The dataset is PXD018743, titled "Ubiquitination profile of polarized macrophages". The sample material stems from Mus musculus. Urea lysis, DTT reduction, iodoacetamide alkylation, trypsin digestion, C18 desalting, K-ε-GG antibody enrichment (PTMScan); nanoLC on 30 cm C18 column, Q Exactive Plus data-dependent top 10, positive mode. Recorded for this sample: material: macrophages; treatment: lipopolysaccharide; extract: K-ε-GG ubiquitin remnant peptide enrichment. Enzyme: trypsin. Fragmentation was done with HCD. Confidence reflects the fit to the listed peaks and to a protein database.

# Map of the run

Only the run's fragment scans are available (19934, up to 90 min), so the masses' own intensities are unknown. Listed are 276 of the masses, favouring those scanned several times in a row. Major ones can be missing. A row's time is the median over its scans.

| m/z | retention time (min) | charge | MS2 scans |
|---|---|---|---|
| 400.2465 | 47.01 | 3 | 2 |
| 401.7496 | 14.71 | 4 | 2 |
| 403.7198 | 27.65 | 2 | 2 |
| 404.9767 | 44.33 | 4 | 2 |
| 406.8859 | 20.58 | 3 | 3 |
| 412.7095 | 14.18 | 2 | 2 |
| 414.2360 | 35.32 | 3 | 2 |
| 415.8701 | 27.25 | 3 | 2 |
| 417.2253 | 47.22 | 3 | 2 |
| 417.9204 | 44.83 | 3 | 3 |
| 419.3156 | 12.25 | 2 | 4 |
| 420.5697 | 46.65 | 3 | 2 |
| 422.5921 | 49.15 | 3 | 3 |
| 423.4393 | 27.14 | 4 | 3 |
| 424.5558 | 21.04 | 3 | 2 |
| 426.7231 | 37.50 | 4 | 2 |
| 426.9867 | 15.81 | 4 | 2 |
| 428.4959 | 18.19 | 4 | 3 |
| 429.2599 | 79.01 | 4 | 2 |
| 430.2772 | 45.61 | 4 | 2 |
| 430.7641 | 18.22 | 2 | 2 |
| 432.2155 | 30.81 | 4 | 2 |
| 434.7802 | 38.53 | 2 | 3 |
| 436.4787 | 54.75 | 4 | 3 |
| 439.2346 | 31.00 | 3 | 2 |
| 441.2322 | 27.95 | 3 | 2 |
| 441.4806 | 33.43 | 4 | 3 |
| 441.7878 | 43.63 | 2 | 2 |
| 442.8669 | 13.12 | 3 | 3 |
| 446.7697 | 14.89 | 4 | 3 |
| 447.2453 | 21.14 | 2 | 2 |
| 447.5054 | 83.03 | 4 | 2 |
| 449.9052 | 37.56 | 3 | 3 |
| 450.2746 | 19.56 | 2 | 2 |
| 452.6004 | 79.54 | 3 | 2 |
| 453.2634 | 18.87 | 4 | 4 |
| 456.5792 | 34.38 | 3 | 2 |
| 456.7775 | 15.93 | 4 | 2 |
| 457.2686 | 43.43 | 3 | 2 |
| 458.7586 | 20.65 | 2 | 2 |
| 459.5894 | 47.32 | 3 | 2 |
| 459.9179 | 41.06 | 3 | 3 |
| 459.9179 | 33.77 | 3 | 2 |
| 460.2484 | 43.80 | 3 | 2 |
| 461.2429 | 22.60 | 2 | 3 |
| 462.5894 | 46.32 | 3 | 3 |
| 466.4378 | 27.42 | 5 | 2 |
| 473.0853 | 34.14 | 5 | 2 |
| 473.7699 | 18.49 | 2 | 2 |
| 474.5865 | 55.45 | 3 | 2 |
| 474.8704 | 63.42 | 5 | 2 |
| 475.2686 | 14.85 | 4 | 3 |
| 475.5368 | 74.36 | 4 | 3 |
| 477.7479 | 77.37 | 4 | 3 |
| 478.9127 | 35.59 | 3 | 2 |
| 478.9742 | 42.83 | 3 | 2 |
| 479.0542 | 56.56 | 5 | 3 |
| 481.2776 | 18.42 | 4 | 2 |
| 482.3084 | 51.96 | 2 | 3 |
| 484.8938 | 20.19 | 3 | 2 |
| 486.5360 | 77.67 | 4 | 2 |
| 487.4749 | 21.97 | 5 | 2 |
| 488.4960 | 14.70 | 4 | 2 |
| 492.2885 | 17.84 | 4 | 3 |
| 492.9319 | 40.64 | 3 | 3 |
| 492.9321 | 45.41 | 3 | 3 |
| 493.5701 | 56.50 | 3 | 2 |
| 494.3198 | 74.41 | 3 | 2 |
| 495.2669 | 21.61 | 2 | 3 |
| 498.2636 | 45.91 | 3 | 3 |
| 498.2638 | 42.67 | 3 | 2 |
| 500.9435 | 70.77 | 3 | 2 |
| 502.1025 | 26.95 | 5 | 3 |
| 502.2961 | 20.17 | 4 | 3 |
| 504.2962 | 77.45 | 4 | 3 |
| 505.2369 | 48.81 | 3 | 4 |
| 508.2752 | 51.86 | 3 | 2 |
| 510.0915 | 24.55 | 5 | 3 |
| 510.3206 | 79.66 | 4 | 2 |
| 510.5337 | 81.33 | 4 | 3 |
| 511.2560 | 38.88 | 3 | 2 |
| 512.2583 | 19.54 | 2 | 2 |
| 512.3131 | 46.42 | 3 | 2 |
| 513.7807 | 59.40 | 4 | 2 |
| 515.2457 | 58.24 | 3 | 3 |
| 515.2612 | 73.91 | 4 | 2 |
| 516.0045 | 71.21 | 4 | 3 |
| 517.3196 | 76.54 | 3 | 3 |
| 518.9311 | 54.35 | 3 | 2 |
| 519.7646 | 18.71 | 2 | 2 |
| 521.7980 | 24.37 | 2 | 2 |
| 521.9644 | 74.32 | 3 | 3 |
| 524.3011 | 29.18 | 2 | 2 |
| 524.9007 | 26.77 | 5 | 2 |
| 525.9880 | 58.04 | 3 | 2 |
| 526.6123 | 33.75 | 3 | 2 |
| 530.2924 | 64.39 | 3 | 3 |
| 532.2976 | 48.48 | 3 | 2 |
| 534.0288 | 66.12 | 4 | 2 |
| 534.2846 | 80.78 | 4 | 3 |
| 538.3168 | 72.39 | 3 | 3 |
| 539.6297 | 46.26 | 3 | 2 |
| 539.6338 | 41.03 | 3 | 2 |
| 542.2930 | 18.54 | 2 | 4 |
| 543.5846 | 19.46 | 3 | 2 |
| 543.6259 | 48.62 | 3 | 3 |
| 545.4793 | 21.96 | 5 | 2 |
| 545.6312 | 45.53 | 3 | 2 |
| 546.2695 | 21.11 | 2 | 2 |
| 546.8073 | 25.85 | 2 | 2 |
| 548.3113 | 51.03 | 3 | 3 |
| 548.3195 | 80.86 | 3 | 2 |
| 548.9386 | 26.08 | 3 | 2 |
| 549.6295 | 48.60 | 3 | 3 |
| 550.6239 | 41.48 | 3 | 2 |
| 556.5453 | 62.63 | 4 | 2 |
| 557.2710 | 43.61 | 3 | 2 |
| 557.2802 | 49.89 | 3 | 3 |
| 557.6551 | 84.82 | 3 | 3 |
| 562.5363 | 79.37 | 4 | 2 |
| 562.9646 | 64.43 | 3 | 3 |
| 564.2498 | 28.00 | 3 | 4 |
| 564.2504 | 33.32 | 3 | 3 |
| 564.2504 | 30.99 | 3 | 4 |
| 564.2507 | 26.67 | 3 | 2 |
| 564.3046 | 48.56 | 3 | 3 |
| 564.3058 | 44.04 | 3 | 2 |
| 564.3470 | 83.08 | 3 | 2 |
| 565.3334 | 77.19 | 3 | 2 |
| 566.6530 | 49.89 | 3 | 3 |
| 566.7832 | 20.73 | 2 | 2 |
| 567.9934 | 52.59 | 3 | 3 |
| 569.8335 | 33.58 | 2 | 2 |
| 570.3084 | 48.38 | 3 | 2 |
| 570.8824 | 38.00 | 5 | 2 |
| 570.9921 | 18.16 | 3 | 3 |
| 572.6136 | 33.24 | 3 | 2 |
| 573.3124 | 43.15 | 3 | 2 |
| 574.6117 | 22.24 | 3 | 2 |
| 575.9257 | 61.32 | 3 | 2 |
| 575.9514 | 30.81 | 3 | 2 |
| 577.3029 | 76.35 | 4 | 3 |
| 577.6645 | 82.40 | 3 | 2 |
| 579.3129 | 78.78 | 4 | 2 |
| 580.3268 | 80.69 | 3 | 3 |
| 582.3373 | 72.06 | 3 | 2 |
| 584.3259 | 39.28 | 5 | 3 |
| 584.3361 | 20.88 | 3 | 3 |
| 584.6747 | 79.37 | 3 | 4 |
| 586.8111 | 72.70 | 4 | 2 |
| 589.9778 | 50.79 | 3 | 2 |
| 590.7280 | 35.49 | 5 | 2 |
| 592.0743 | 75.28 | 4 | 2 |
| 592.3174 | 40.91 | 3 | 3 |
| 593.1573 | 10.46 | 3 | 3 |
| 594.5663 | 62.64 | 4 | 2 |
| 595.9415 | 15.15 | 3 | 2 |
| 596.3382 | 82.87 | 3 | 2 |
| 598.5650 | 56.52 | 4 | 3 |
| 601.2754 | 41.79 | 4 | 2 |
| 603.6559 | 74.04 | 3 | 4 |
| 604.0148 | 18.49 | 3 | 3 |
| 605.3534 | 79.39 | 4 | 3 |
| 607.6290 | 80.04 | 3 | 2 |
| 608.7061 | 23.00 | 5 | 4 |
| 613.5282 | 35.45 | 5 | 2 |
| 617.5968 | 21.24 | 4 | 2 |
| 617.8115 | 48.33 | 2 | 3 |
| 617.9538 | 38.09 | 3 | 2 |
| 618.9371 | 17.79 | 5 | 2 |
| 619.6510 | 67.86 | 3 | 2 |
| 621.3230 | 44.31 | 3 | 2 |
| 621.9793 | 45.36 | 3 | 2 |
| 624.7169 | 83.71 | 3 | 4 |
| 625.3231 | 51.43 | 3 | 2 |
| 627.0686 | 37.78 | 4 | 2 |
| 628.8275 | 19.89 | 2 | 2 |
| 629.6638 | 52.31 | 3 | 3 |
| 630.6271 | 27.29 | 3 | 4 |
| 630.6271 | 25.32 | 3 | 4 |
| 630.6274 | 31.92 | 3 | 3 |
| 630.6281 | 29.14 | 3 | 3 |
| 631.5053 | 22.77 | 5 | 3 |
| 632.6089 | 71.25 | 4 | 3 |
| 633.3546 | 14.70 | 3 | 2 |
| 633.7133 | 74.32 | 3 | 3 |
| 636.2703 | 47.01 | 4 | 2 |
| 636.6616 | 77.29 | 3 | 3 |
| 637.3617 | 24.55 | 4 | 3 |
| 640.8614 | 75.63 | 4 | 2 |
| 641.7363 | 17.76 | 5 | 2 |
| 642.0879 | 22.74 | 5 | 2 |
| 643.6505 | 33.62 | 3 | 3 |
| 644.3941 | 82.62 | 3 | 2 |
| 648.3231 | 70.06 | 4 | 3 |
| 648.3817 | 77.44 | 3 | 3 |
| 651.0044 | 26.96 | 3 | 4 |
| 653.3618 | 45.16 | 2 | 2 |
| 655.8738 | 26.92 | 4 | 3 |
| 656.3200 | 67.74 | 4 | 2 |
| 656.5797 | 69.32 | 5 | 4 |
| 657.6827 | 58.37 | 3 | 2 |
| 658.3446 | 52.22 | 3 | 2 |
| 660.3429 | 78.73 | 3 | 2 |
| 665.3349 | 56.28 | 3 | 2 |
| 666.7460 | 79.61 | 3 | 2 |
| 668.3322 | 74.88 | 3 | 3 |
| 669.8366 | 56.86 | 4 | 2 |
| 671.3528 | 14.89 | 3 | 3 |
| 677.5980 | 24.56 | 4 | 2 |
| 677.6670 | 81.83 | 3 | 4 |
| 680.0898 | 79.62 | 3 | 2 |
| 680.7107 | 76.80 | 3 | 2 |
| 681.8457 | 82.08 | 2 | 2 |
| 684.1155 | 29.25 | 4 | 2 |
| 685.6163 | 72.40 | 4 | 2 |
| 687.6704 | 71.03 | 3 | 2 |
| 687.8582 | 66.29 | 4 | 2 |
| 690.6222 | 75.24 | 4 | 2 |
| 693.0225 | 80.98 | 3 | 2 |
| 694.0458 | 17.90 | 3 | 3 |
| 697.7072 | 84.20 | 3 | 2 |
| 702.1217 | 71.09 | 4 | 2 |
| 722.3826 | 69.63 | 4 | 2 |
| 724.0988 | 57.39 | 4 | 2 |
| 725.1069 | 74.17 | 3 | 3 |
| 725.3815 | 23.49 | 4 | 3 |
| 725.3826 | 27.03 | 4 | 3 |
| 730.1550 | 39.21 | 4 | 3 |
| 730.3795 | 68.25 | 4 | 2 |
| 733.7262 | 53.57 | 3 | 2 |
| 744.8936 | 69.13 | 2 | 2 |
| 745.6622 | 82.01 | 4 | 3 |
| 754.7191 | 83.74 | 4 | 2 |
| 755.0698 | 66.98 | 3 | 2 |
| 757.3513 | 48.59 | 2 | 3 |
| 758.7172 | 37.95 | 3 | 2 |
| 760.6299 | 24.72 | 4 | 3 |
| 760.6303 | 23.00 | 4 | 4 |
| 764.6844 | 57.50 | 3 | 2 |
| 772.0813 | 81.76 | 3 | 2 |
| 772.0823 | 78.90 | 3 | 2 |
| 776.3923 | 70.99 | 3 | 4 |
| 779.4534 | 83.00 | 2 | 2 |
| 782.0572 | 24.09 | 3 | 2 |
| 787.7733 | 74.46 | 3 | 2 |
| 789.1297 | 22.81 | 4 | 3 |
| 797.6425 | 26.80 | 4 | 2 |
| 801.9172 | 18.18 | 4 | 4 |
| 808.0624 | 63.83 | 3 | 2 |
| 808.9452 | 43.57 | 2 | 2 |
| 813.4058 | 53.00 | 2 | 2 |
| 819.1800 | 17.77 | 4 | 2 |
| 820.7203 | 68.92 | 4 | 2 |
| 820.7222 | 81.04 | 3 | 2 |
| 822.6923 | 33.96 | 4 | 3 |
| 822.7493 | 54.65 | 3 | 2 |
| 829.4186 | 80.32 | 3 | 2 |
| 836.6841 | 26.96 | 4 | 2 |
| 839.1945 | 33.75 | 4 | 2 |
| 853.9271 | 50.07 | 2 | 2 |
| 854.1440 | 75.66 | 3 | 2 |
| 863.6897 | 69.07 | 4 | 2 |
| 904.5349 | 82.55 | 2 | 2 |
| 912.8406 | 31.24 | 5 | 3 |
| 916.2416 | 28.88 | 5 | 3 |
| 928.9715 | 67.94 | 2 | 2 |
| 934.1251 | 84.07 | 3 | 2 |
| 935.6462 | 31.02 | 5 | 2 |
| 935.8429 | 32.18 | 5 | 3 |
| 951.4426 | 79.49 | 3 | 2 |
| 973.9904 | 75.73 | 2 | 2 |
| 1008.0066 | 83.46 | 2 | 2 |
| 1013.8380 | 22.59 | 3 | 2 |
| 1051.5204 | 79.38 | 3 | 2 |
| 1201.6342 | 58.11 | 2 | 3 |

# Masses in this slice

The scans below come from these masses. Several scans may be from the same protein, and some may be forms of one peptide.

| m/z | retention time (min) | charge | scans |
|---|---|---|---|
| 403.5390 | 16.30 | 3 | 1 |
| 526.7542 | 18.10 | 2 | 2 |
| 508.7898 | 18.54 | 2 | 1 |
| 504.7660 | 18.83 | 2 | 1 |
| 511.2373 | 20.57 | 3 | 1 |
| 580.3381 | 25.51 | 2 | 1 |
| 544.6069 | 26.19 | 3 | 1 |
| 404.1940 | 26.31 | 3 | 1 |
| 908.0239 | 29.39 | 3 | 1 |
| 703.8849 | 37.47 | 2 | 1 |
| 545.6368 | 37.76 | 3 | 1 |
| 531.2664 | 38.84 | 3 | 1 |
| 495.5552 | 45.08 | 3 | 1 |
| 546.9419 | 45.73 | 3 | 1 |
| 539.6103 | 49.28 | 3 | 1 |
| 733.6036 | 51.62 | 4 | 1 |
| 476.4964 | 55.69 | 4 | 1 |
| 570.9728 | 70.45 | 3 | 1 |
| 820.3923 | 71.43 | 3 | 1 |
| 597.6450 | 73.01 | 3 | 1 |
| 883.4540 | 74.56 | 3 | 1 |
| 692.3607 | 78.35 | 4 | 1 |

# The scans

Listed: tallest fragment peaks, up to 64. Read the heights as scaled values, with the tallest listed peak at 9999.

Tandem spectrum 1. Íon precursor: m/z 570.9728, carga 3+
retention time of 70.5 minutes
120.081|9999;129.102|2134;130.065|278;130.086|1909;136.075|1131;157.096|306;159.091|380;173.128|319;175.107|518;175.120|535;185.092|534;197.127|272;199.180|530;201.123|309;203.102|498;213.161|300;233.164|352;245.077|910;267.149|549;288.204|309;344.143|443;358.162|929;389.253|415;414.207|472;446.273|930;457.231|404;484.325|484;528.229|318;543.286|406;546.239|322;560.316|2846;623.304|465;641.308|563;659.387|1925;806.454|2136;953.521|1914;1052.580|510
Possible sequences:
1. TTVDELVFFVNGK(gg)K, probability 0.99
Source protein: Xanthine dehydrogenase/oxidase (Xdh, Q00519)
Explained peaks: 120.081 [immonium F], 129.102 [y1-H2O], 130.086 [y1-NH3], 173.128 [int(TV-CO)], 175.107 [a2], 185.092 [b2-H2O], 201.123 [int(TV)], 203.102 [b2], 213.161 [int(LV)], 245.077 [int(DE)], 344.143 [int(VDE)], 358.162 [int(DEL)], 389.253 [y2], 414.207 [int(NGK(gg))], 446.273 [y3], 457.231 [int(VDEL)], 528.229 [b5-H2O], 543.286 [y4-NH3], 546.239 [b5], 560.316 [y4], 641.308 [b6-H2O], 659.387 [y5], 806.454 [y6], 953.521 [y7], 1052.580 [y8]

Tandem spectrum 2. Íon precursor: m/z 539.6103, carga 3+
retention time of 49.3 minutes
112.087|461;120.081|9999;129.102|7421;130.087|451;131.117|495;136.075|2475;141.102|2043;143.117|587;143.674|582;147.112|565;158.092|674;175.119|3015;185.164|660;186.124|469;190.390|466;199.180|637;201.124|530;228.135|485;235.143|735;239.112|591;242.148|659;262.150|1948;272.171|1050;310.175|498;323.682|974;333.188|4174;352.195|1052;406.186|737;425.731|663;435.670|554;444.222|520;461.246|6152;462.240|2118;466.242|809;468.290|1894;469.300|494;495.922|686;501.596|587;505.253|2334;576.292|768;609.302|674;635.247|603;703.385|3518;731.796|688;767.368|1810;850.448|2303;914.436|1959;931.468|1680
Possible sequences:
1. KGEFFSAFK(gg)QASR, probability 0.99
Source protein: Xanthine dehydrogenase/oxidase (Xdh, Q00519)
Explained peaks: 112.087 [immonium R-NH3], 120.081 [immonium F], 158.092 [y1-NH3], 175.119 [y1], 186.124 [b2], 262.150 [y2], 333.188 [y3], 352.195 [y5 2+], 425.731 [y6 2+], 444.222 [b4-H2O], 461.246 [y4], 609.302 [b5], 703.385 [y5], 767.368 [b7], 850.448 [y6], 914.436 [b8]

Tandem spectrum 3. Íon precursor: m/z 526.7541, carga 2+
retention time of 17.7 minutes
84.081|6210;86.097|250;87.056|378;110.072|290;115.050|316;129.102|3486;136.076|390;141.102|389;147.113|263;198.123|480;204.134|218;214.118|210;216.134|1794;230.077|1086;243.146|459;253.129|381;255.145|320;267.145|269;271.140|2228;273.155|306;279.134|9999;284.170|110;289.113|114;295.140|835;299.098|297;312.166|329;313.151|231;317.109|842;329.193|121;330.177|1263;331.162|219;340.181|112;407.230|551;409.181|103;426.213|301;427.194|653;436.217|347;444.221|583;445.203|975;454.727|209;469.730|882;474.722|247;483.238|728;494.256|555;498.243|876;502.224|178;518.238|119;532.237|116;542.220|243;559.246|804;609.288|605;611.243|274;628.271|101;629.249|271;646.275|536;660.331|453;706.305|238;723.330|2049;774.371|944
Possible sequences:
1. SK(gg)NDSKPY, probability 0.99
Source protein: CUGBP Elav-like family member 2 (Celf2, Q9Z0H4) (or a close relative)
Explained peaks: 84.081 [immonium K-NH3], 87.056 [immonium N], 136.076 [immonium Y], 198.123 [int(SK-H2O)], 216.134 [int(SK)], 230.077 [int(ND)], 279.134 [y2], 299.098 [int(NDS-H2O)], 312.166 [b2-H2O], 313.151 [b2-NH3], 317.109 [int(NDS)], 330.177 [b2], 331.162 [int(DSK)], 407.230 [y3], 426.213 [b3-H2O], 427.194 [b3-NH3], 436.217 [b7 2+], 444.221 [b3], 445.203 [int(NDSK)], 474.722 [y7-NH3 2+], 483.238 [y7 2+], 494.256 [y4], 518.238 [parent-NH3 2+], 542.220 [b4-NH3], 559.246 [b4], 609.288 [y5], 628.271 [b5-H2O], 629.249 [b5-NH3], 646.275 [b5], 706.305 [y6-NH3], 723.330 [y6], 774.371 [b6]

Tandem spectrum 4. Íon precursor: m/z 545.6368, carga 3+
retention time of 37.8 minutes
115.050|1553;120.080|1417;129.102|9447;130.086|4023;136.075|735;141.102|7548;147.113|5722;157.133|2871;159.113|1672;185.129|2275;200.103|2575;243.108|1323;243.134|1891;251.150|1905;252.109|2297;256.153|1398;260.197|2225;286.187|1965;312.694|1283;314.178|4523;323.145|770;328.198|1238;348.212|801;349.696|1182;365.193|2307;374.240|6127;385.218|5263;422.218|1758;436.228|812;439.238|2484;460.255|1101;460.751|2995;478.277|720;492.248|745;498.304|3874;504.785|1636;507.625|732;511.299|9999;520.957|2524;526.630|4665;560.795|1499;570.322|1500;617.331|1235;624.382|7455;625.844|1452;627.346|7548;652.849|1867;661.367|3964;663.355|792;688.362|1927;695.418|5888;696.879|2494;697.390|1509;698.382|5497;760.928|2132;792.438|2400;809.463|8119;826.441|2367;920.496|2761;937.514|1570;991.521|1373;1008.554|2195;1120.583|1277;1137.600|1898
Possible sequences:
1. K(gg)AALEAQNALHNIK, probability 0.99
Source protein: CUGBP Elav-like family member 2 (Celf2, Q9Z0H4)
Explained peaks: 129.102 [y1-H2O], 130.086 [y1-NH3], 147.113 [y1], 157.133 [int(AL-CO)], 185.129 [int(AL)], 200.103 [int(AQ)], 243.108 [int(QN)], 243.134 [int(LE)], 251.150 [int(LH)], 252.109 [int(HN)], 256.153 [y4 2+], 260.197 [y2], 286.187 [a2], 312.694 [y5 2+], 314.178 [b2], 348.212 [y6 2+], 349.696 [b6 2+], 365.193 [int(LHN)], 374.240 [y3], 385.218 [b3], 436.228 [int(NALH)], 460.751 [y8-NH3 2+], 478.277 [int(LHNI)], 498.304 [b4], 504.785 [y9 2+], 511.299 [y4], 560.795 [y10-NH3 2+], 617.331 [y11-NH3 2+], 624.382 [y5], 625.844 [y11 2+], 627.346 [b5], 652.849 [y12-NH3 2+], 661.367 [y12 2+], 688.362 [b12 2+], 695.418 [y6], 696.879 [y13 2+], 698.382 [b6], 792.438 [y7-NH3], 809.463 [y7], 826.441 [b7], 920.496 [y8-NH3], 937.514 [y8], 991.521 [y9-NH3], 1008.554 [y9], 1120.583 [y10-NH3], 1137.600 [y10]

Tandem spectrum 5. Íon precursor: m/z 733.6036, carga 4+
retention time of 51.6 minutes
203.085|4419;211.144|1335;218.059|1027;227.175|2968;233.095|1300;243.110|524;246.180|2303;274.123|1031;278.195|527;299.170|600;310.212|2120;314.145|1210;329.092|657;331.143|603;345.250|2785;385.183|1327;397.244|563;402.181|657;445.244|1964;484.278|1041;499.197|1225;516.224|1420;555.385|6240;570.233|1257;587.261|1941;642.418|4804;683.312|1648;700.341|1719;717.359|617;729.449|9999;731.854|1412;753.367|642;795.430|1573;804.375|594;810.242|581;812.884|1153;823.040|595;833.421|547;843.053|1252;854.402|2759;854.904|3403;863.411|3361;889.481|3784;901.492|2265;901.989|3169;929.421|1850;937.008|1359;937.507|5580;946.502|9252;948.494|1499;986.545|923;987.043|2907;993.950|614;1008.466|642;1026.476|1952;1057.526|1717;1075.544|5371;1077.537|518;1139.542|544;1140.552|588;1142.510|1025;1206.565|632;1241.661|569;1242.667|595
Possible sequences:
1. AMAQNAIK(gg)AMHQSQTMEGC(cam)SSPIVVK, probability 0.99
Source protein: CUGBP Elav-like family member 2 (Celf2, Q9Z0H4)
Explained peaks: 203.085 [b2], 211.144 [int(PI)], 218.059 [int(GC(cam))], 233.095 [int(TM)], 243.110 [int(QN)], 246.180 [y2], 274.123 [b3], 278.195 [y5 2+], 299.170 [int(NAI)], 310.212 [int(PIV)], 314.145 [int(AQN)], 331.143 [int(MAQ)], 345.250 [y3], 385.183 [int(AQNA)], 397.244 [int(SPIV)], 402.181 [b4], 445.244 [y8 2+], 499.197 [b5-NH3], 516.224 [b5], 555.385 [y5], 570.233 [b6-NH3], 587.261 [b6], 642.418 [y6], 683.312 [b7-NH3], 700.341 [b7], 729.449 [y7], 804.375 [b14-NH3 2+], 812.884 [b14 2+], 854.402 [b15-H2O 2+], 854.904 [b15-NH3 2+], 863.411 [b15 2+], 889.481 [y8], 946.502 [y9], 1057.526 [y10-H2O], 1075.544 [y10]

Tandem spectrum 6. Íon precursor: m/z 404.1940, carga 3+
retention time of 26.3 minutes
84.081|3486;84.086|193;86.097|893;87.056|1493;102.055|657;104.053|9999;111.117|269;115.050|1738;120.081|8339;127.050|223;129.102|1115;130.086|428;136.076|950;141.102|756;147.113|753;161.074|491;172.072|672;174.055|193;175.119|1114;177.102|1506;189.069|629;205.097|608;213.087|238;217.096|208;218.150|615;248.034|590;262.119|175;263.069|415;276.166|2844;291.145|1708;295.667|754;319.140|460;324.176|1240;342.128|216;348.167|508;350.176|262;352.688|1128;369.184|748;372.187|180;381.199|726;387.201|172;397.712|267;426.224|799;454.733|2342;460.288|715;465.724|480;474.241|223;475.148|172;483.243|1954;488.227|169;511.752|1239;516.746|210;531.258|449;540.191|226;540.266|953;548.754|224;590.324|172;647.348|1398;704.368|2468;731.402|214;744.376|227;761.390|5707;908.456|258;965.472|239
Possible sequences:
1. MGGGFGGK(gg)ETR, probability 0.99
Source protein: Xanthine dehydrogenase/oxidase (Xdh, Q00519)
Explained peaks: 87.056 [int(GG-CO)], 102.055 [immonium E], 104.053 [immonium M], 115.050 [int(GG)], 120.081 [immonium F], 161.074 [a2], 172.072 [int(GGG)], 175.119 [y1], 177.102 [int(GF-CO)], 189.069 [b2], 205.097 [int(GF)], 262.119 [int(GGF)], 276.166 [y2], 319.140 [int(GGGF)], 324.176 [y4 2+], 352.688 [y5 2+], 372.187 [int(K(gg)E)], 381.199 [y6 2+], 387.201 [y3-H2O], 454.733 [y7 2+], 474.241 [y8-H2O 2+], 483.243 [y8 2+], 511.752 [y9 2+], 531.258 [y10-H2O 2+], 540.266 [y10 2+], 647.348 [y4], 704.368 [y5], 761.390 [y6], 908.456 [y7], 965.472 [y8]

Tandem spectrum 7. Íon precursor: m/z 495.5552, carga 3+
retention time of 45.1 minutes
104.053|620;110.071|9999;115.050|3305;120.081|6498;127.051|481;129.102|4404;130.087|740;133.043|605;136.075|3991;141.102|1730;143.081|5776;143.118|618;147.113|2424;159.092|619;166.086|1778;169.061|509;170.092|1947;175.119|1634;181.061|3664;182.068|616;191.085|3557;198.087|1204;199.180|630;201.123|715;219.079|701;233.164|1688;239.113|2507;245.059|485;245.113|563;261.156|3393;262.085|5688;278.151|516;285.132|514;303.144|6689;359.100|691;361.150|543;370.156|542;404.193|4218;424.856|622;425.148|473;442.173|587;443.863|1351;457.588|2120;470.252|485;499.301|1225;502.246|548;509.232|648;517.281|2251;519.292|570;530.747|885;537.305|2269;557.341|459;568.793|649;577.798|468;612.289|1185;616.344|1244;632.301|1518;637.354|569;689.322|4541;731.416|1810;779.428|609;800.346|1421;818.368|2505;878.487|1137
Possible sequences:
1. NM(ox)YK(gg)EGDLTHF, probability 0.99
Source protein: Xanthine dehydrogenase/oxidase (Xdh, Q00519)
Explained peaks: 104.053 [immonium M], 110.071 [immonium H], 120.081 [immonium F], 136.075 [immonium Y], 166.086 [y1], 198.087 [b2-CH4SO], 239.113 [int(TH)], 245.059 [b2-NH3], 262.085 [b2], 285.132 [y2-H2O], 303.144 [y2], 361.150 [b3-CH4SO], 404.193 [y3], 425.148 [b3], 517.281 [y4], 530.747 [y8 2+], 612.289 [y9 2+], 632.301 [y5], 689.322 [y6], 800.346 [y7-H2O], 818.368 [y7]

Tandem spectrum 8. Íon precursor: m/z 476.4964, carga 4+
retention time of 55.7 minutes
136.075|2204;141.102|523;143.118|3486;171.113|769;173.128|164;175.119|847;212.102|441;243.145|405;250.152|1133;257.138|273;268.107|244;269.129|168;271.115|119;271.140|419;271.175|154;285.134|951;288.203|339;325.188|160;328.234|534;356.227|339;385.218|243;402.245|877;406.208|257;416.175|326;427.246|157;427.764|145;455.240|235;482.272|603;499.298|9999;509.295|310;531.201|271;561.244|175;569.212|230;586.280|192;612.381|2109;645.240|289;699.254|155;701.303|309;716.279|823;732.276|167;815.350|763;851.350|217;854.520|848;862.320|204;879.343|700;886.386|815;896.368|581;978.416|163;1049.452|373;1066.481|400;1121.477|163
Possible sequences:
1. AVFHMDNAYK(gg)IPNIR, probability 0.99
Source protein: Xanthine dehydrogenase/oxidase (Xdh, Q00519)
Explained peaks: 136.075 [immonium Y], 143.118 [a2], 171.113 [b2], 175.119 [y1], 212.102 [int(PN)], 250.152 [y4 2+], 257.138 [int(FH-CO)], 271.175 [y2-NH3], 285.134 [int(FH)], 288.203 [y2], 325.188 [int(IPN)], 328.234 [int(K(gg)I-CO)], 356.227 [int(K(gg)I)], 385.218 [y3-NH3], 402.245 [y3], 406.208 [int(YK(gg))], 416.175 [int(FHM)], 427.246 [a4], 427.764 [y6 2+], 455.240 [b4], 482.272 [y4-NH3], 499.298 [y4], 509.295 [y7 2+], 531.201 [int(FHMD)], 586.280 [b5], 612.381 [y5], 701.303 [b6], 815.350 [b7], 854.520 [y6], 886.386 [b8], 1049.452 [b9]

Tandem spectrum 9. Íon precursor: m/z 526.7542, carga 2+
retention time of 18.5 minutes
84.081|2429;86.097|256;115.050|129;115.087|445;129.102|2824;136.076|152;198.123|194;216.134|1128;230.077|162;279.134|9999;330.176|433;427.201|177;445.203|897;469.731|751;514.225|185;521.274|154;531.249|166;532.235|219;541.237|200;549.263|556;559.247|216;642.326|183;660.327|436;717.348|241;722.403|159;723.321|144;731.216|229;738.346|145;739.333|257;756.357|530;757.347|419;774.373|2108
Possible sequences:
1. SKNDSK(gg)PY, probability 0.99
Source protein: CUGBP Elav-like family member 2 (Celf2, Q9Z0H4) (or a close relative)
Explained peaks: 84.081 [immonium K-NH3], 136.076 [immonium Y], 198.123 [b2-H2O], 216.134 [b2], 230.077 [int(ND)], 279.134 [y2], 330.176 [b3], 445.203 [b4], 514.225 [b5-H2O], 521.274 [y3], 532.235 [b5], 559.247 [int(NDSK(gg))], 756.357 [b6-H2O], 757.347 [b6-NH3], 774.373 [b6]

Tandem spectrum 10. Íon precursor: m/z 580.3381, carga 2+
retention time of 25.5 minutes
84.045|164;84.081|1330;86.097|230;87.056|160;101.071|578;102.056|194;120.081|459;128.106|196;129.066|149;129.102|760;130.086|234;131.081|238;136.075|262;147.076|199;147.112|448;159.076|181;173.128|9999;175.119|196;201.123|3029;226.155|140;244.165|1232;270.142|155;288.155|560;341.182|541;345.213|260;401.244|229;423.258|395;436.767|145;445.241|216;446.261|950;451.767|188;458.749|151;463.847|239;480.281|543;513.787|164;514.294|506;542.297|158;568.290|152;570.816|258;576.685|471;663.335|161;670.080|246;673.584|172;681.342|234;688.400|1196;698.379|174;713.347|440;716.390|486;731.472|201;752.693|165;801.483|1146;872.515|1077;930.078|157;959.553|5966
Possible sequences:
1. TVSALK(gg)TTPK, probability 0.99
Source protein: Xanthine dehydrogenase/oxidase (Xdh, Q00519)
Explained peaks: 84.081 [immonium K-NH3], 86.097 [immonium L/I], 129.102 [y1-H2O], 130.086 [y1-NH3], 131.081 [int(SA-CO)], 147.112 [y1], 159.076 [int(SA)], 173.128 [a2], 201.123 [b2], 226.155 [y2-H2O], 244.165 [y2], 270.142 [b3-H2O], 288.155 [b3], 341.182 [b4-H2O], 345.213 [y3], 401.244 [y6 2+], 436.767 [y7 2+], 445.241 [int(K(gg)TT)], 446.261 [y4], 480.281 [y8 2+], 514.294 [int(SALK(gg))], 542.297 [int(K(gg)TTP)], 688.400 [y5], 801.483 [y6], 872.515 [y7], 959.553 [y8]

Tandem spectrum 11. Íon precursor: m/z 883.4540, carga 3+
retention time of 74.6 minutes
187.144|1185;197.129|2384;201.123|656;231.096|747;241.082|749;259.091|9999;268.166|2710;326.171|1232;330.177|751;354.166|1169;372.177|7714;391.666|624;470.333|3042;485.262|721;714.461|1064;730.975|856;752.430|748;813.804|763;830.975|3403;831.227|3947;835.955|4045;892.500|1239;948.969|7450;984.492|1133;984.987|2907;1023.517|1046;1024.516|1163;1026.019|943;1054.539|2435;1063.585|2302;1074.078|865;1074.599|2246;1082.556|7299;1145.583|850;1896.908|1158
Possible sequences:
1. EEIIPVAPEYDK(gg)SGEYPFPLIK, probability 0.90
Source protein: Medium-chain specific acyl-CoA dehydrogenase, mitochondrial (Acadm, P45952)
Explained peaks: 187.144 [y3 2+], 197.129 [int(PV)], 231.096 [a2], 241.082 [b2-H2O], 259.091 [b2], 268.166 [int(PVA)], 330.177 [int(K(gg)S)], 354.166 [b3-H2O], 372.177 [b3], 470.333 [y4], 485.262 [b4], 714.461 [y6], 752.430 [b7], 948.969 [y15 2+], 984.492 [y16 2+], 1063.585 [y9], 1082.556 [y18 2+], 1896.908 [y15]

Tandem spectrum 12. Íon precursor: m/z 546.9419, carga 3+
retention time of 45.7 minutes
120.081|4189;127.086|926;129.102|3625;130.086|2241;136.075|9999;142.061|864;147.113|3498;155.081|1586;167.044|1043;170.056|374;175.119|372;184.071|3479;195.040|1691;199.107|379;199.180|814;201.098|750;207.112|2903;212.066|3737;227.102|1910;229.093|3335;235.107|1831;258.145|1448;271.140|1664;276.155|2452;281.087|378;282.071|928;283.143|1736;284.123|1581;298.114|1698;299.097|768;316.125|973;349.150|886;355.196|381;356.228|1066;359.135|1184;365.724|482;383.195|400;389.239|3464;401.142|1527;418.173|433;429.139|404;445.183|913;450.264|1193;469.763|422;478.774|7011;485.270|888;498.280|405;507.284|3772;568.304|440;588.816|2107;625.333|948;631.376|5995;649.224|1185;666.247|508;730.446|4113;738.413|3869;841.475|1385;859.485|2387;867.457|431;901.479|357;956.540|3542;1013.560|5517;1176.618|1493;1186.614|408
Possible sequences:
1. NNSFYGPEVK(gg)IEK, probability 0.99
Source protein: Xanthine dehydrogenase/oxidase (Xdh, Q00519)
Explained peaks: 120.081 [immonium F], 127.086 [int(GP-CO)], 129.102 [y1-H2O], 130.086 [y1-NH3], 136.075 [immonium Y], 147.113 [y1], 155.081 [int(GP)], 199.107 [int(PE-CO)], 201.098 [a2], 207.112 [int(SF-CO)], 212.066 [b2-NH3], 227.102 [int(PE)], 229.093 [b2], 235.107 [int(SF)], 258.145 [y2-H2O], 276.155 [y2], 284.123 [int(GPE)], 298.114 [b3-H2O], 299.097 [b3-NH3], 316.125 [b3], 349.150 [int(NSF)], 356.228 [int(K(gg)I)], 365.724 [y5 2+], 383.195 [int(GPEV)], 389.239 [y3], 445.183 [b4-H2O], 469.763 [y7-H2O 2+], 478.774 [y7 2+], 485.270 [int(K(gg)IE)], 498.280 [y8-H2O 2+], 507.284 [y8 2+], 568.304 [int(PEVK(gg))], 588.816 [y9 2+], 631.376 [y4], 666.247 [b6-NH3], 730.446 [y5], 841.475 [y6-H2O], 859.485 [y6], 956.540 [y7], 1013.560 [y8], 1176.618 [y9]

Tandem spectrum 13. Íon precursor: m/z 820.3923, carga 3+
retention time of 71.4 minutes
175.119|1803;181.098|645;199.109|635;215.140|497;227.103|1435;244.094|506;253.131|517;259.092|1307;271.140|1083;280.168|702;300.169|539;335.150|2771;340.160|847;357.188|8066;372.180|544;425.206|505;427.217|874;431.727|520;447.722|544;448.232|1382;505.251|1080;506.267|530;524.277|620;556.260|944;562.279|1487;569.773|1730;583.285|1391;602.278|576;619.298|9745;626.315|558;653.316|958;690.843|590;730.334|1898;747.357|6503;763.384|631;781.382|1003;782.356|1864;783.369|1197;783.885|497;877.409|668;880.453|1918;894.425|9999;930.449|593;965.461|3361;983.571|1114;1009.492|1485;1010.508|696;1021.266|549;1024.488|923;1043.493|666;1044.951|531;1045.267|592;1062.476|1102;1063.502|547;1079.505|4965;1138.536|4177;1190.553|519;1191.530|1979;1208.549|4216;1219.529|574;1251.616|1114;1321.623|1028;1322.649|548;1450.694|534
Possible sequences:
1. NK(gg)PEPTVEEIENAFQGNLC(cam)R, probability 0.99
Source protein: Xanthine dehydrogenase/oxidase (Xdh, Q00519)
Explained peaks: 175.119 [y1], 181.098 [int(PT-H2O)], 199.109 [int(PT)], 227.103 [int(PE)], 244.094 [int(EN)], 259.092 [int(EE)], 335.150 [y2], 340.160 [b2-NH3], 357.188 [b2], 372.180 [int(EEI)], 425.206 [int(PEPT)], 427.217 [int(EPTV)], 431.727 [b7-H2O 2+], 448.232 [y3], 505.251 [b8 2+], 556.260 [int(PTVEE)], 562.279 [y4], 569.773 [b9 2+], 583.285 [b4], 619.298 [y5], 626.315 [b10 2+], 653.316 [int(PEPTVE)], 730.334 [y6-NH3], 747.357 [y6], 781.382 [b6], 783.369 [b13 2+], 880.453 [b7], 894.425 [y7], 965.461 [y8], 1009.492 [b8], 1062.476 [y9-NH3], 1079.505 [y9], 1138.536 [b9], 1191.530 [y10-NH3], 1208.549 [y10], 1251.616 [b10], 1321.623 [y11]

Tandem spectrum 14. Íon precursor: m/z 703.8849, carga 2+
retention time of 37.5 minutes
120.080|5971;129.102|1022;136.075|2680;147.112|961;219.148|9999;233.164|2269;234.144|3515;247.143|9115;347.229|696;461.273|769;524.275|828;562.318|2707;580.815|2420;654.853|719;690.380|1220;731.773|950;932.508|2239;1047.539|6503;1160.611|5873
Possible sequences:
1. VFIDK(gg)QTNLSK, probability 0.99
Source protein: CUGBP Elav-like family member 2 (Celf2, Q9Z0H4) (or a close relative)
Explained peaks: 120.080 [immonium F], 129.102 [y1-H2O], 147.112 [y1], 219.148 [a2], 234.144 [y2], 247.143 [b2], 347.229 [y3], 461.273 [y4], 524.275 [y8 2+], 562.318 [y5], 580.815 [y9 2+], 690.380 [y6], 932.508 [y7], 1047.539 [y8]

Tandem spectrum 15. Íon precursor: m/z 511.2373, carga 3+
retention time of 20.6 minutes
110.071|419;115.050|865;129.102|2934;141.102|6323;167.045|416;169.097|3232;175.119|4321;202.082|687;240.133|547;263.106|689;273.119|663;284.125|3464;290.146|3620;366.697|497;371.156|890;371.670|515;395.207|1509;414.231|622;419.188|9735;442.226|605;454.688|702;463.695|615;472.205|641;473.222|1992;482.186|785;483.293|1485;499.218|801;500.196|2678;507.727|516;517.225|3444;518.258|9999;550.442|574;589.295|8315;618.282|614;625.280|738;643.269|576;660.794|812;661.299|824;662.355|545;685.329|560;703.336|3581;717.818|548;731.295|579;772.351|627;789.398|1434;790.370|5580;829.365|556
Possible sequences:
1. PADSEK(gg)SNAVEDR, probability 0.99
Source protein: CUGBP Elav-like family member 2 (Celf2, Q9Z0H4)
Explained peaks: 141.102 [a2], 169.097 [b2], 175.119 [y1], 202.082 [int(SN)], 273.119 [y2-NH3], 284.125 [b3], 290.146 [y2], 371.156 [b4], 371.670 [b6 2+], 419.188 [y3], 463.695 [b8-NH3 2+], 472.205 [b8 2+], 482.186 [b5-H2O], 499.218 [b9-NH3 2+], 500.196 [b5], 507.727 [b9 2+], 518.258 [y4], 589.295 [y5], 685.329 [y6-H2O], 703.336 [y6], 717.818 [y12 2+], 772.351 [y7-H2O], 790.370 [y7], 829.365 [b7]

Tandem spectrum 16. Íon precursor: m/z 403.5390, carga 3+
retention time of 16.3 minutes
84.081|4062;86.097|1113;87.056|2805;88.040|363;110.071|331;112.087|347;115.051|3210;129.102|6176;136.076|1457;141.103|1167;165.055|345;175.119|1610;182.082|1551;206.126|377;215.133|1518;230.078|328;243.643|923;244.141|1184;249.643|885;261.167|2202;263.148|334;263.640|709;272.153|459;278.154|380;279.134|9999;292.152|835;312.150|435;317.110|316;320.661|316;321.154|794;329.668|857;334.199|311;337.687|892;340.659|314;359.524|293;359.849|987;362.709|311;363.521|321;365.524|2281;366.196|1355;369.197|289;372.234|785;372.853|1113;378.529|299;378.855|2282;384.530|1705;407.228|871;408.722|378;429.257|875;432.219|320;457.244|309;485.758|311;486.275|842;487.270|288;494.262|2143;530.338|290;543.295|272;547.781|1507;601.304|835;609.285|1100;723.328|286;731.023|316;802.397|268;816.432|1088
Against scan 3, the neutral mass is about 156.10 Da heavier. Shared peaks include scan 3's y2, y3, y4, y5 and y6. Moved by the same mass: that scan's b2 to 486.275 (b3 here).
Possible sequences:
1. RSK(gg)NDSKPY, probability 0.90
2. RSKNDSK(gg)PY, probability 0.05
Positional isomers that this scan does not fully resolve.
Source protein: CUGBP Elav-like family member 2 (Celf2, Q9Z0H4) (or a close relative)
Explained peaks, taking the likeliest candidate: 84.081 [immonium K-NH3], 87.056 [immonium N], 88.040 [immonium D], 112.087 [immonium R-NH3], 136.076 [immonium Y], 182.082 [y1], 243.643 [b3 2+], 244.141 [b2], 279.134 [y2], 292.152 [b4-NH3 2+], 317.110 [int(NDS)], 407.228 [y3], 486.275 [b3], 494.262 [y4], 609.285 [y5], 723.328 [y6]

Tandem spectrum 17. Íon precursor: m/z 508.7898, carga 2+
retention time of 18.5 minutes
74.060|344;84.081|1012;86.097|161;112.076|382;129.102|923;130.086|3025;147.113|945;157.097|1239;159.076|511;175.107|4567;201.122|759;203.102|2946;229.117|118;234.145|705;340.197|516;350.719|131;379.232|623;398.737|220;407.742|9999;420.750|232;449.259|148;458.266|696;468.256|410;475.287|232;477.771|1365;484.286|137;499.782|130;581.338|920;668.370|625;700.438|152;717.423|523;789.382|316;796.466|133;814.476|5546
Possible sequences:
1. TTPK(gg)QLSK, probability 0.99
Source protein: Xanthine dehydrogenase/oxidase (Xdh, Q00519)
Explained peaks: 74.060 [a1], 84.081 [immonium K-NH3], 86.097 [immonium L/I], 129.102 [y1-H2O], 130.086 [y1-NH3], 147.113 [y1], 175.107 [a2], 201.122 [int(LS)], 203.102 [b2], 234.145 [y2], 340.197 [int(PK(gg))], 398.737 [y6-H2O 2+], 407.742 [y6 2+], 449.259 [y7-H2O 2+], 458.266 [y7 2+], 468.256 [int(PK(gg)Q)], 475.287 [y4], 484.286 [int(K(gg)QL)], 499.782 [parent-H2O 2+], 581.338 [int(PK(gg)QL)], 668.370 [int(PK(gg)QLS)], 717.423 [y5], 796.466 [y6-H2O], 814.476 [y6]

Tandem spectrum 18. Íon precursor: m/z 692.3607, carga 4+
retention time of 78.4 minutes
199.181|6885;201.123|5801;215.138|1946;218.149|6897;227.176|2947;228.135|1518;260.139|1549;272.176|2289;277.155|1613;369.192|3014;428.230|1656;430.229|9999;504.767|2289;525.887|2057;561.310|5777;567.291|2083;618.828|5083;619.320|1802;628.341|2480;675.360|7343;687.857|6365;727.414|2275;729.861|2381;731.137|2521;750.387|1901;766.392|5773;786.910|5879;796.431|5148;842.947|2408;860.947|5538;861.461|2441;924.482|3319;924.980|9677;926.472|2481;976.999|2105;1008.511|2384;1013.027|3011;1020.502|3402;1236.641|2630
Possible sequences:
1. VTWIQVSTMEELLDLK(gg)AQHPDAK, probability 0.99
Source protein: Xanthine dehydrogenase/oxidase (Xdh, Q00519)
Explained peaks: 199.181 [int(LL-CO)], 201.123 [b2], 218.149 [y2], 227.176 [int(LL)], 228.135 [int(QV)], 369.192 [b3-H2O], 428.230 [int(WIQ)], 430.229 [y4], 504.767 [y8 2+], 561.310 [y9 2+], 567.291 [y5], 618.828 [y10 2+], 628.341 [b5], 675.360 [y11 2+], 687.857 [parent-H2O 4+], 727.414 [b6], 766.392 [y7], 796.431 [y13 2+], 860.947 [y14 2+], 926.472 [y15 2+], 976.999 [y16 2+], 1008.511 [y8], 1020.502 [y17 2+], 1236.641 [y10]

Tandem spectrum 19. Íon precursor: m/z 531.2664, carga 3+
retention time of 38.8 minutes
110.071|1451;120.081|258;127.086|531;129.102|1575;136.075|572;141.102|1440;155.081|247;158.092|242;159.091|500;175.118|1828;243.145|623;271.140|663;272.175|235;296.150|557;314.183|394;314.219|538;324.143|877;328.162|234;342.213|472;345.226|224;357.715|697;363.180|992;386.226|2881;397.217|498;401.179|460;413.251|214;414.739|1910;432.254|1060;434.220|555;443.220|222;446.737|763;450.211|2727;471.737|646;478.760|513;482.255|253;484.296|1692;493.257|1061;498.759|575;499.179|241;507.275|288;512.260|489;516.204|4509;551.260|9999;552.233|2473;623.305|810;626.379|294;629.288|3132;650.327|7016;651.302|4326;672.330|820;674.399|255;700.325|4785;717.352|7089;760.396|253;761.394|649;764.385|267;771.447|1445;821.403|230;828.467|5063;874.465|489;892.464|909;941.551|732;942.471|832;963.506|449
Possible sequences:
1. REDDIAK(gg)VTSGMR, probability 0.99
Source protein: Xanthine dehydrogenase/oxidase (Xdh, Q00519)
Explained peaks: 158.092 [y1-NH3], 175.118 [y1], 314.183 [int(AK(gg))], 314.219 [int(K(gg)V-CO)], 342.213 [int(K(gg)V)], 363.180 [y3], 401.179 [b3], 413.251 [int(AK(gg)V)], 446.737 [y7 2+], 450.211 [y4], 471.737 [b7 2+], 482.255 [y8 2+], 499.179 [b4-NH3], 512.260 [b8-H2O 2+], 516.204 [b4], 551.260 [y5], 629.288 [b5], 650.327 [y6], 672.330 [a6], 700.325 [b6], 874.465 [y7-H2O], 892.464 [y7], 942.471 [b7], 963.506 [y8]

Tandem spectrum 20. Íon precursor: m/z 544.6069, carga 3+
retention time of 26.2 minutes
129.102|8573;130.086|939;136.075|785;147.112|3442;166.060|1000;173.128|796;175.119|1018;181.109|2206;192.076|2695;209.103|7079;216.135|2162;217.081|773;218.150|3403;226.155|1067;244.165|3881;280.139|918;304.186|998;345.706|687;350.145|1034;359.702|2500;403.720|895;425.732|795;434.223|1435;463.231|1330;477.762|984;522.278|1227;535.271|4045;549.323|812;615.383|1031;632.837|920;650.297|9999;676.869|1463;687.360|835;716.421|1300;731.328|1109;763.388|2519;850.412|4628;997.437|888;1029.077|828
Possible sequences:
1. AHAK(gg)IM(ox)SIDTSEAK, probability 0.99
Source protein: Xanthine dehydrogenase/oxidase (Xdh, Q00519)
Explained peaks: 129.102 [y1-H2O], 130.086 [y1-NH3], 147.112 [y1], 181.109 [a2], 209.103 [b2], 217.081 [int(DT)], 218.150 [y2], 280.139 [b3], 434.223 [y4], 522.278 [b4], 535.271 [y5], 650.297 [y6], 763.388 [y7], 850.412 [y8], 997.437 [y9]

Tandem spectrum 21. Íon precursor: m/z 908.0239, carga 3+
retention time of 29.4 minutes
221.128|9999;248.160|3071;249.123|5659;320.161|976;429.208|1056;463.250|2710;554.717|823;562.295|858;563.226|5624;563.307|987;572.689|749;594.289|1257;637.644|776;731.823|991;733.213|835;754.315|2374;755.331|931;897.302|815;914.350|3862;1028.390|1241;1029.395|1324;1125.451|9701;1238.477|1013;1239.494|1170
Possible sequences:
1. TFAK(gg)DGGC(cam)C(cam)GGSGNNPNC(cam)C(cam)MSQTK, probability 0.90
Source protein: Xanthine dehydrogenase/oxidase (Xdh, Q00519)
Explained peaks: 221.128 [a2], 248.160 [y2], 249.123 [b2], 320.161 [b3], 429.208 [int(AK(gg)D)], 463.250 [y4], 554.717 [y9-NH3 2+], 562.295 [b4], 563.226 [y9 2+], 594.289 [y5], 754.315 [y6], 914.350 [y7], 1028.390 [y8], 1029.395 [y8 iso1], 1125.451 [y9], 1239.494 [y10]

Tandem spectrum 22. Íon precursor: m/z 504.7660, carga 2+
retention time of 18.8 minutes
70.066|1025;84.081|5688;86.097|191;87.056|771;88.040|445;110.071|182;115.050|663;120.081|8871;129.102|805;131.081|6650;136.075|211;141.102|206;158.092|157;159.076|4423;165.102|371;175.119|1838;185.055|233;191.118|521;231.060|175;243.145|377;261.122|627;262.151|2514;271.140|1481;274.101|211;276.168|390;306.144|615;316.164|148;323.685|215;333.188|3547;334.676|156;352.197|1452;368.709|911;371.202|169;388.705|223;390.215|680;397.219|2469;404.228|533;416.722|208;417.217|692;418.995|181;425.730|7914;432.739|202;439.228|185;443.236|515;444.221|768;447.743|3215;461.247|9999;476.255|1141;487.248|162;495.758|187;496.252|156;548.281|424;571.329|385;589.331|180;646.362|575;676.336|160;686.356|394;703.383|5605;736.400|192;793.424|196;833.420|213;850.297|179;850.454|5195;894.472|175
Compared with scan 2, this peptide measures about 608.29 Da lighter. Shared peaks include scan 2's y1, y2, y3, y4, y5, y5 2+, y6 and y6 2+. Shifted by that mass: scan 2's b7 to 159.076 (b2 here), b8 to 306.144 (b3 here).
Possible sequences:
1. SAFK(gg)QASR, probability 0.99
Source protein: Xanthine dehydrogenase/oxidase (Xdh, Q00519)
Explained peaks: 120.081 [immonium F], 131.081 [a2], 158.092 [y1-NH3], 159.076 [b2], 175.119 [y1], 262.151 [y2], 306.144 [b3], 316.164 [y3-NH3], 333.188 [y3], 352.197 [y5 2+], 371.202 [int(K(gg)Q)], 390.215 [int(FK(gg))], 416.722 [y6-H2O 2+], 417.217 [y6-NH3 2+], 425.730 [y6 2+], 443.236 [y4-H2O], 444.221 [y4-NH3], 461.247 [y4], 495.758 [parent-H2O 2+], 496.252 [parent-NH3 2+], 548.281 [b4], 676.336 [b5], 686.356 [y5-NH3], 703.383 [y5], 833.420 [y6-NH3], 850.454 [y6]

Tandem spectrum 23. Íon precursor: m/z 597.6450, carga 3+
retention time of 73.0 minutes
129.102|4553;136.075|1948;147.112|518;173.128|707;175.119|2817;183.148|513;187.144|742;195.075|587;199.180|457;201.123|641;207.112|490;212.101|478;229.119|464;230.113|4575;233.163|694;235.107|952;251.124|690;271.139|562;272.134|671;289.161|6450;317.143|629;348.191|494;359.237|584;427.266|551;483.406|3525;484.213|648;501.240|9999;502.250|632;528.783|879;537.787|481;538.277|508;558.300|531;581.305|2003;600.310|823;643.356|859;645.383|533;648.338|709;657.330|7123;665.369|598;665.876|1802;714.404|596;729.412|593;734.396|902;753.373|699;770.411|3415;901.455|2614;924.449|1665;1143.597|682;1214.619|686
Possible sequences:
1. TQSFIAK(gg)MLGVPDNR, probability 0.99
Source protein: Xanthine dehydrogenase/oxidase (Xdh, Q00519)
Explained peaks: 175.119 [y1], 207.112 [int(SF-CO)], 212.101 [b2-H2O], 230.113 [b2], 235.107 [int(SF)], 251.124 [y4 2+], 272.134 [y2-NH3], 289.161 [y2], 317.143 [b3], 348.191 [int(SFI)], 427.266 [int(IAK(gg))], 484.213 [y4-NH3], 501.240 [y4], 502.250 [b8-H2O 2+], 600.310 [y5], 648.338 [b6], 657.330 [y6], 770.411 [y7], 901.455 [y8], 1143.597 [y9], 1214.619 [y10]

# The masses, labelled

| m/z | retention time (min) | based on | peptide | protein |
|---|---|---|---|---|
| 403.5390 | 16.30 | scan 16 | RSK(gg)NDSKPY (site uncertain) | Celf2 (or a close relative) |
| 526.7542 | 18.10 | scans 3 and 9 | SK(gg)NDSKPY | Celf2 (or a close relative) |
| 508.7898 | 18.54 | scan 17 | TTPK(gg)QLSK | Xdh |
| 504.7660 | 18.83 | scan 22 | SAFK(gg)QASR | Xdh |
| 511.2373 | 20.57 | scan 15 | PADSEK(gg)SNAVEDR | Celf2 |
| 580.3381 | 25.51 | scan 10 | TVSALK(gg)TTPK | Xdh |
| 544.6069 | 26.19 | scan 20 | AHAK(gg)IM(ox)SIDTSEAK | Xdh |
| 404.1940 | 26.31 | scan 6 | MGGGFGGK(gg)ETR | Xdh |
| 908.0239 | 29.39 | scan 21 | TFAK(gg)DGGC(cam)C(cam)GGSGNNPNC(cam)C(cam)MSQTK | Xdh |
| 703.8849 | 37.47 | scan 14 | VFIDK(gg)QTNLSK | Celf2 (or a close relative) |
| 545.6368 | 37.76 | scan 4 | K(gg)AALEAQNALHNIK | Celf2 |
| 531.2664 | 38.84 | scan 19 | REDDIAK(gg)VTSGMR | Xdh |
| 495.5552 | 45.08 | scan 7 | NM(ox)YK(gg)EGDLTHF | Xdh |
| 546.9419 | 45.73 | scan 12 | NNSFYGPEVK(gg)IEK | Xdh |
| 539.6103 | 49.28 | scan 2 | KGEFFSAFK(gg)QASR | Xdh |
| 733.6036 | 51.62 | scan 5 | AMAQNAIK(gg)AMHQSQTMEGC(cam)SSPIVVK | Celf2 |
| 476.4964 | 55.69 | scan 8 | AVFHMDNAYK(gg)IPNIR | Xdh |
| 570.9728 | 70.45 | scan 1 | TTVDELVFFVNGK(gg)K | Xdh |
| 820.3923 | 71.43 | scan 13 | NK(gg)PEPTVEEIENAFQGNLC(cam)R | Xdh |
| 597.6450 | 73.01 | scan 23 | TQSFIAK(gg)MLGVPDNR | Xdh |
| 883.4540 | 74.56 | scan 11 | EEIIPVAPEYDK(gg)SGEYPFPLIK | Acadm |
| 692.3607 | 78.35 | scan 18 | VTWIQVSTMEELLDLK(gg)AQHPDAK | Xdh |

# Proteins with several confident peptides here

- Scans 1, 2, 6, 7, 8, 10, 12, 13, 17, 18, 19, 20, 21, 22 and 23: 15 peptides of Xanthine dehydrogenase/oxidase (Xdh, Q00519). These scans cover residues 4-17, 132-151, 164-187, 236-258, 416-441, 465-478, 616-629, 707-719, 775-789, 797-807, 884-898 and 948-958 of its 1335 residues.
- Scans 3, 4, 5, 9, 14, 15 and 16: 6 peptides of CUGBP Elav-like family member 2 (Celf2, Q9Z0H4). These scans cover residues 94-107, 120-132, 183-208, 454-464 and 500-508 of its 508 residues. 3 of the peptides could also come from a close relative.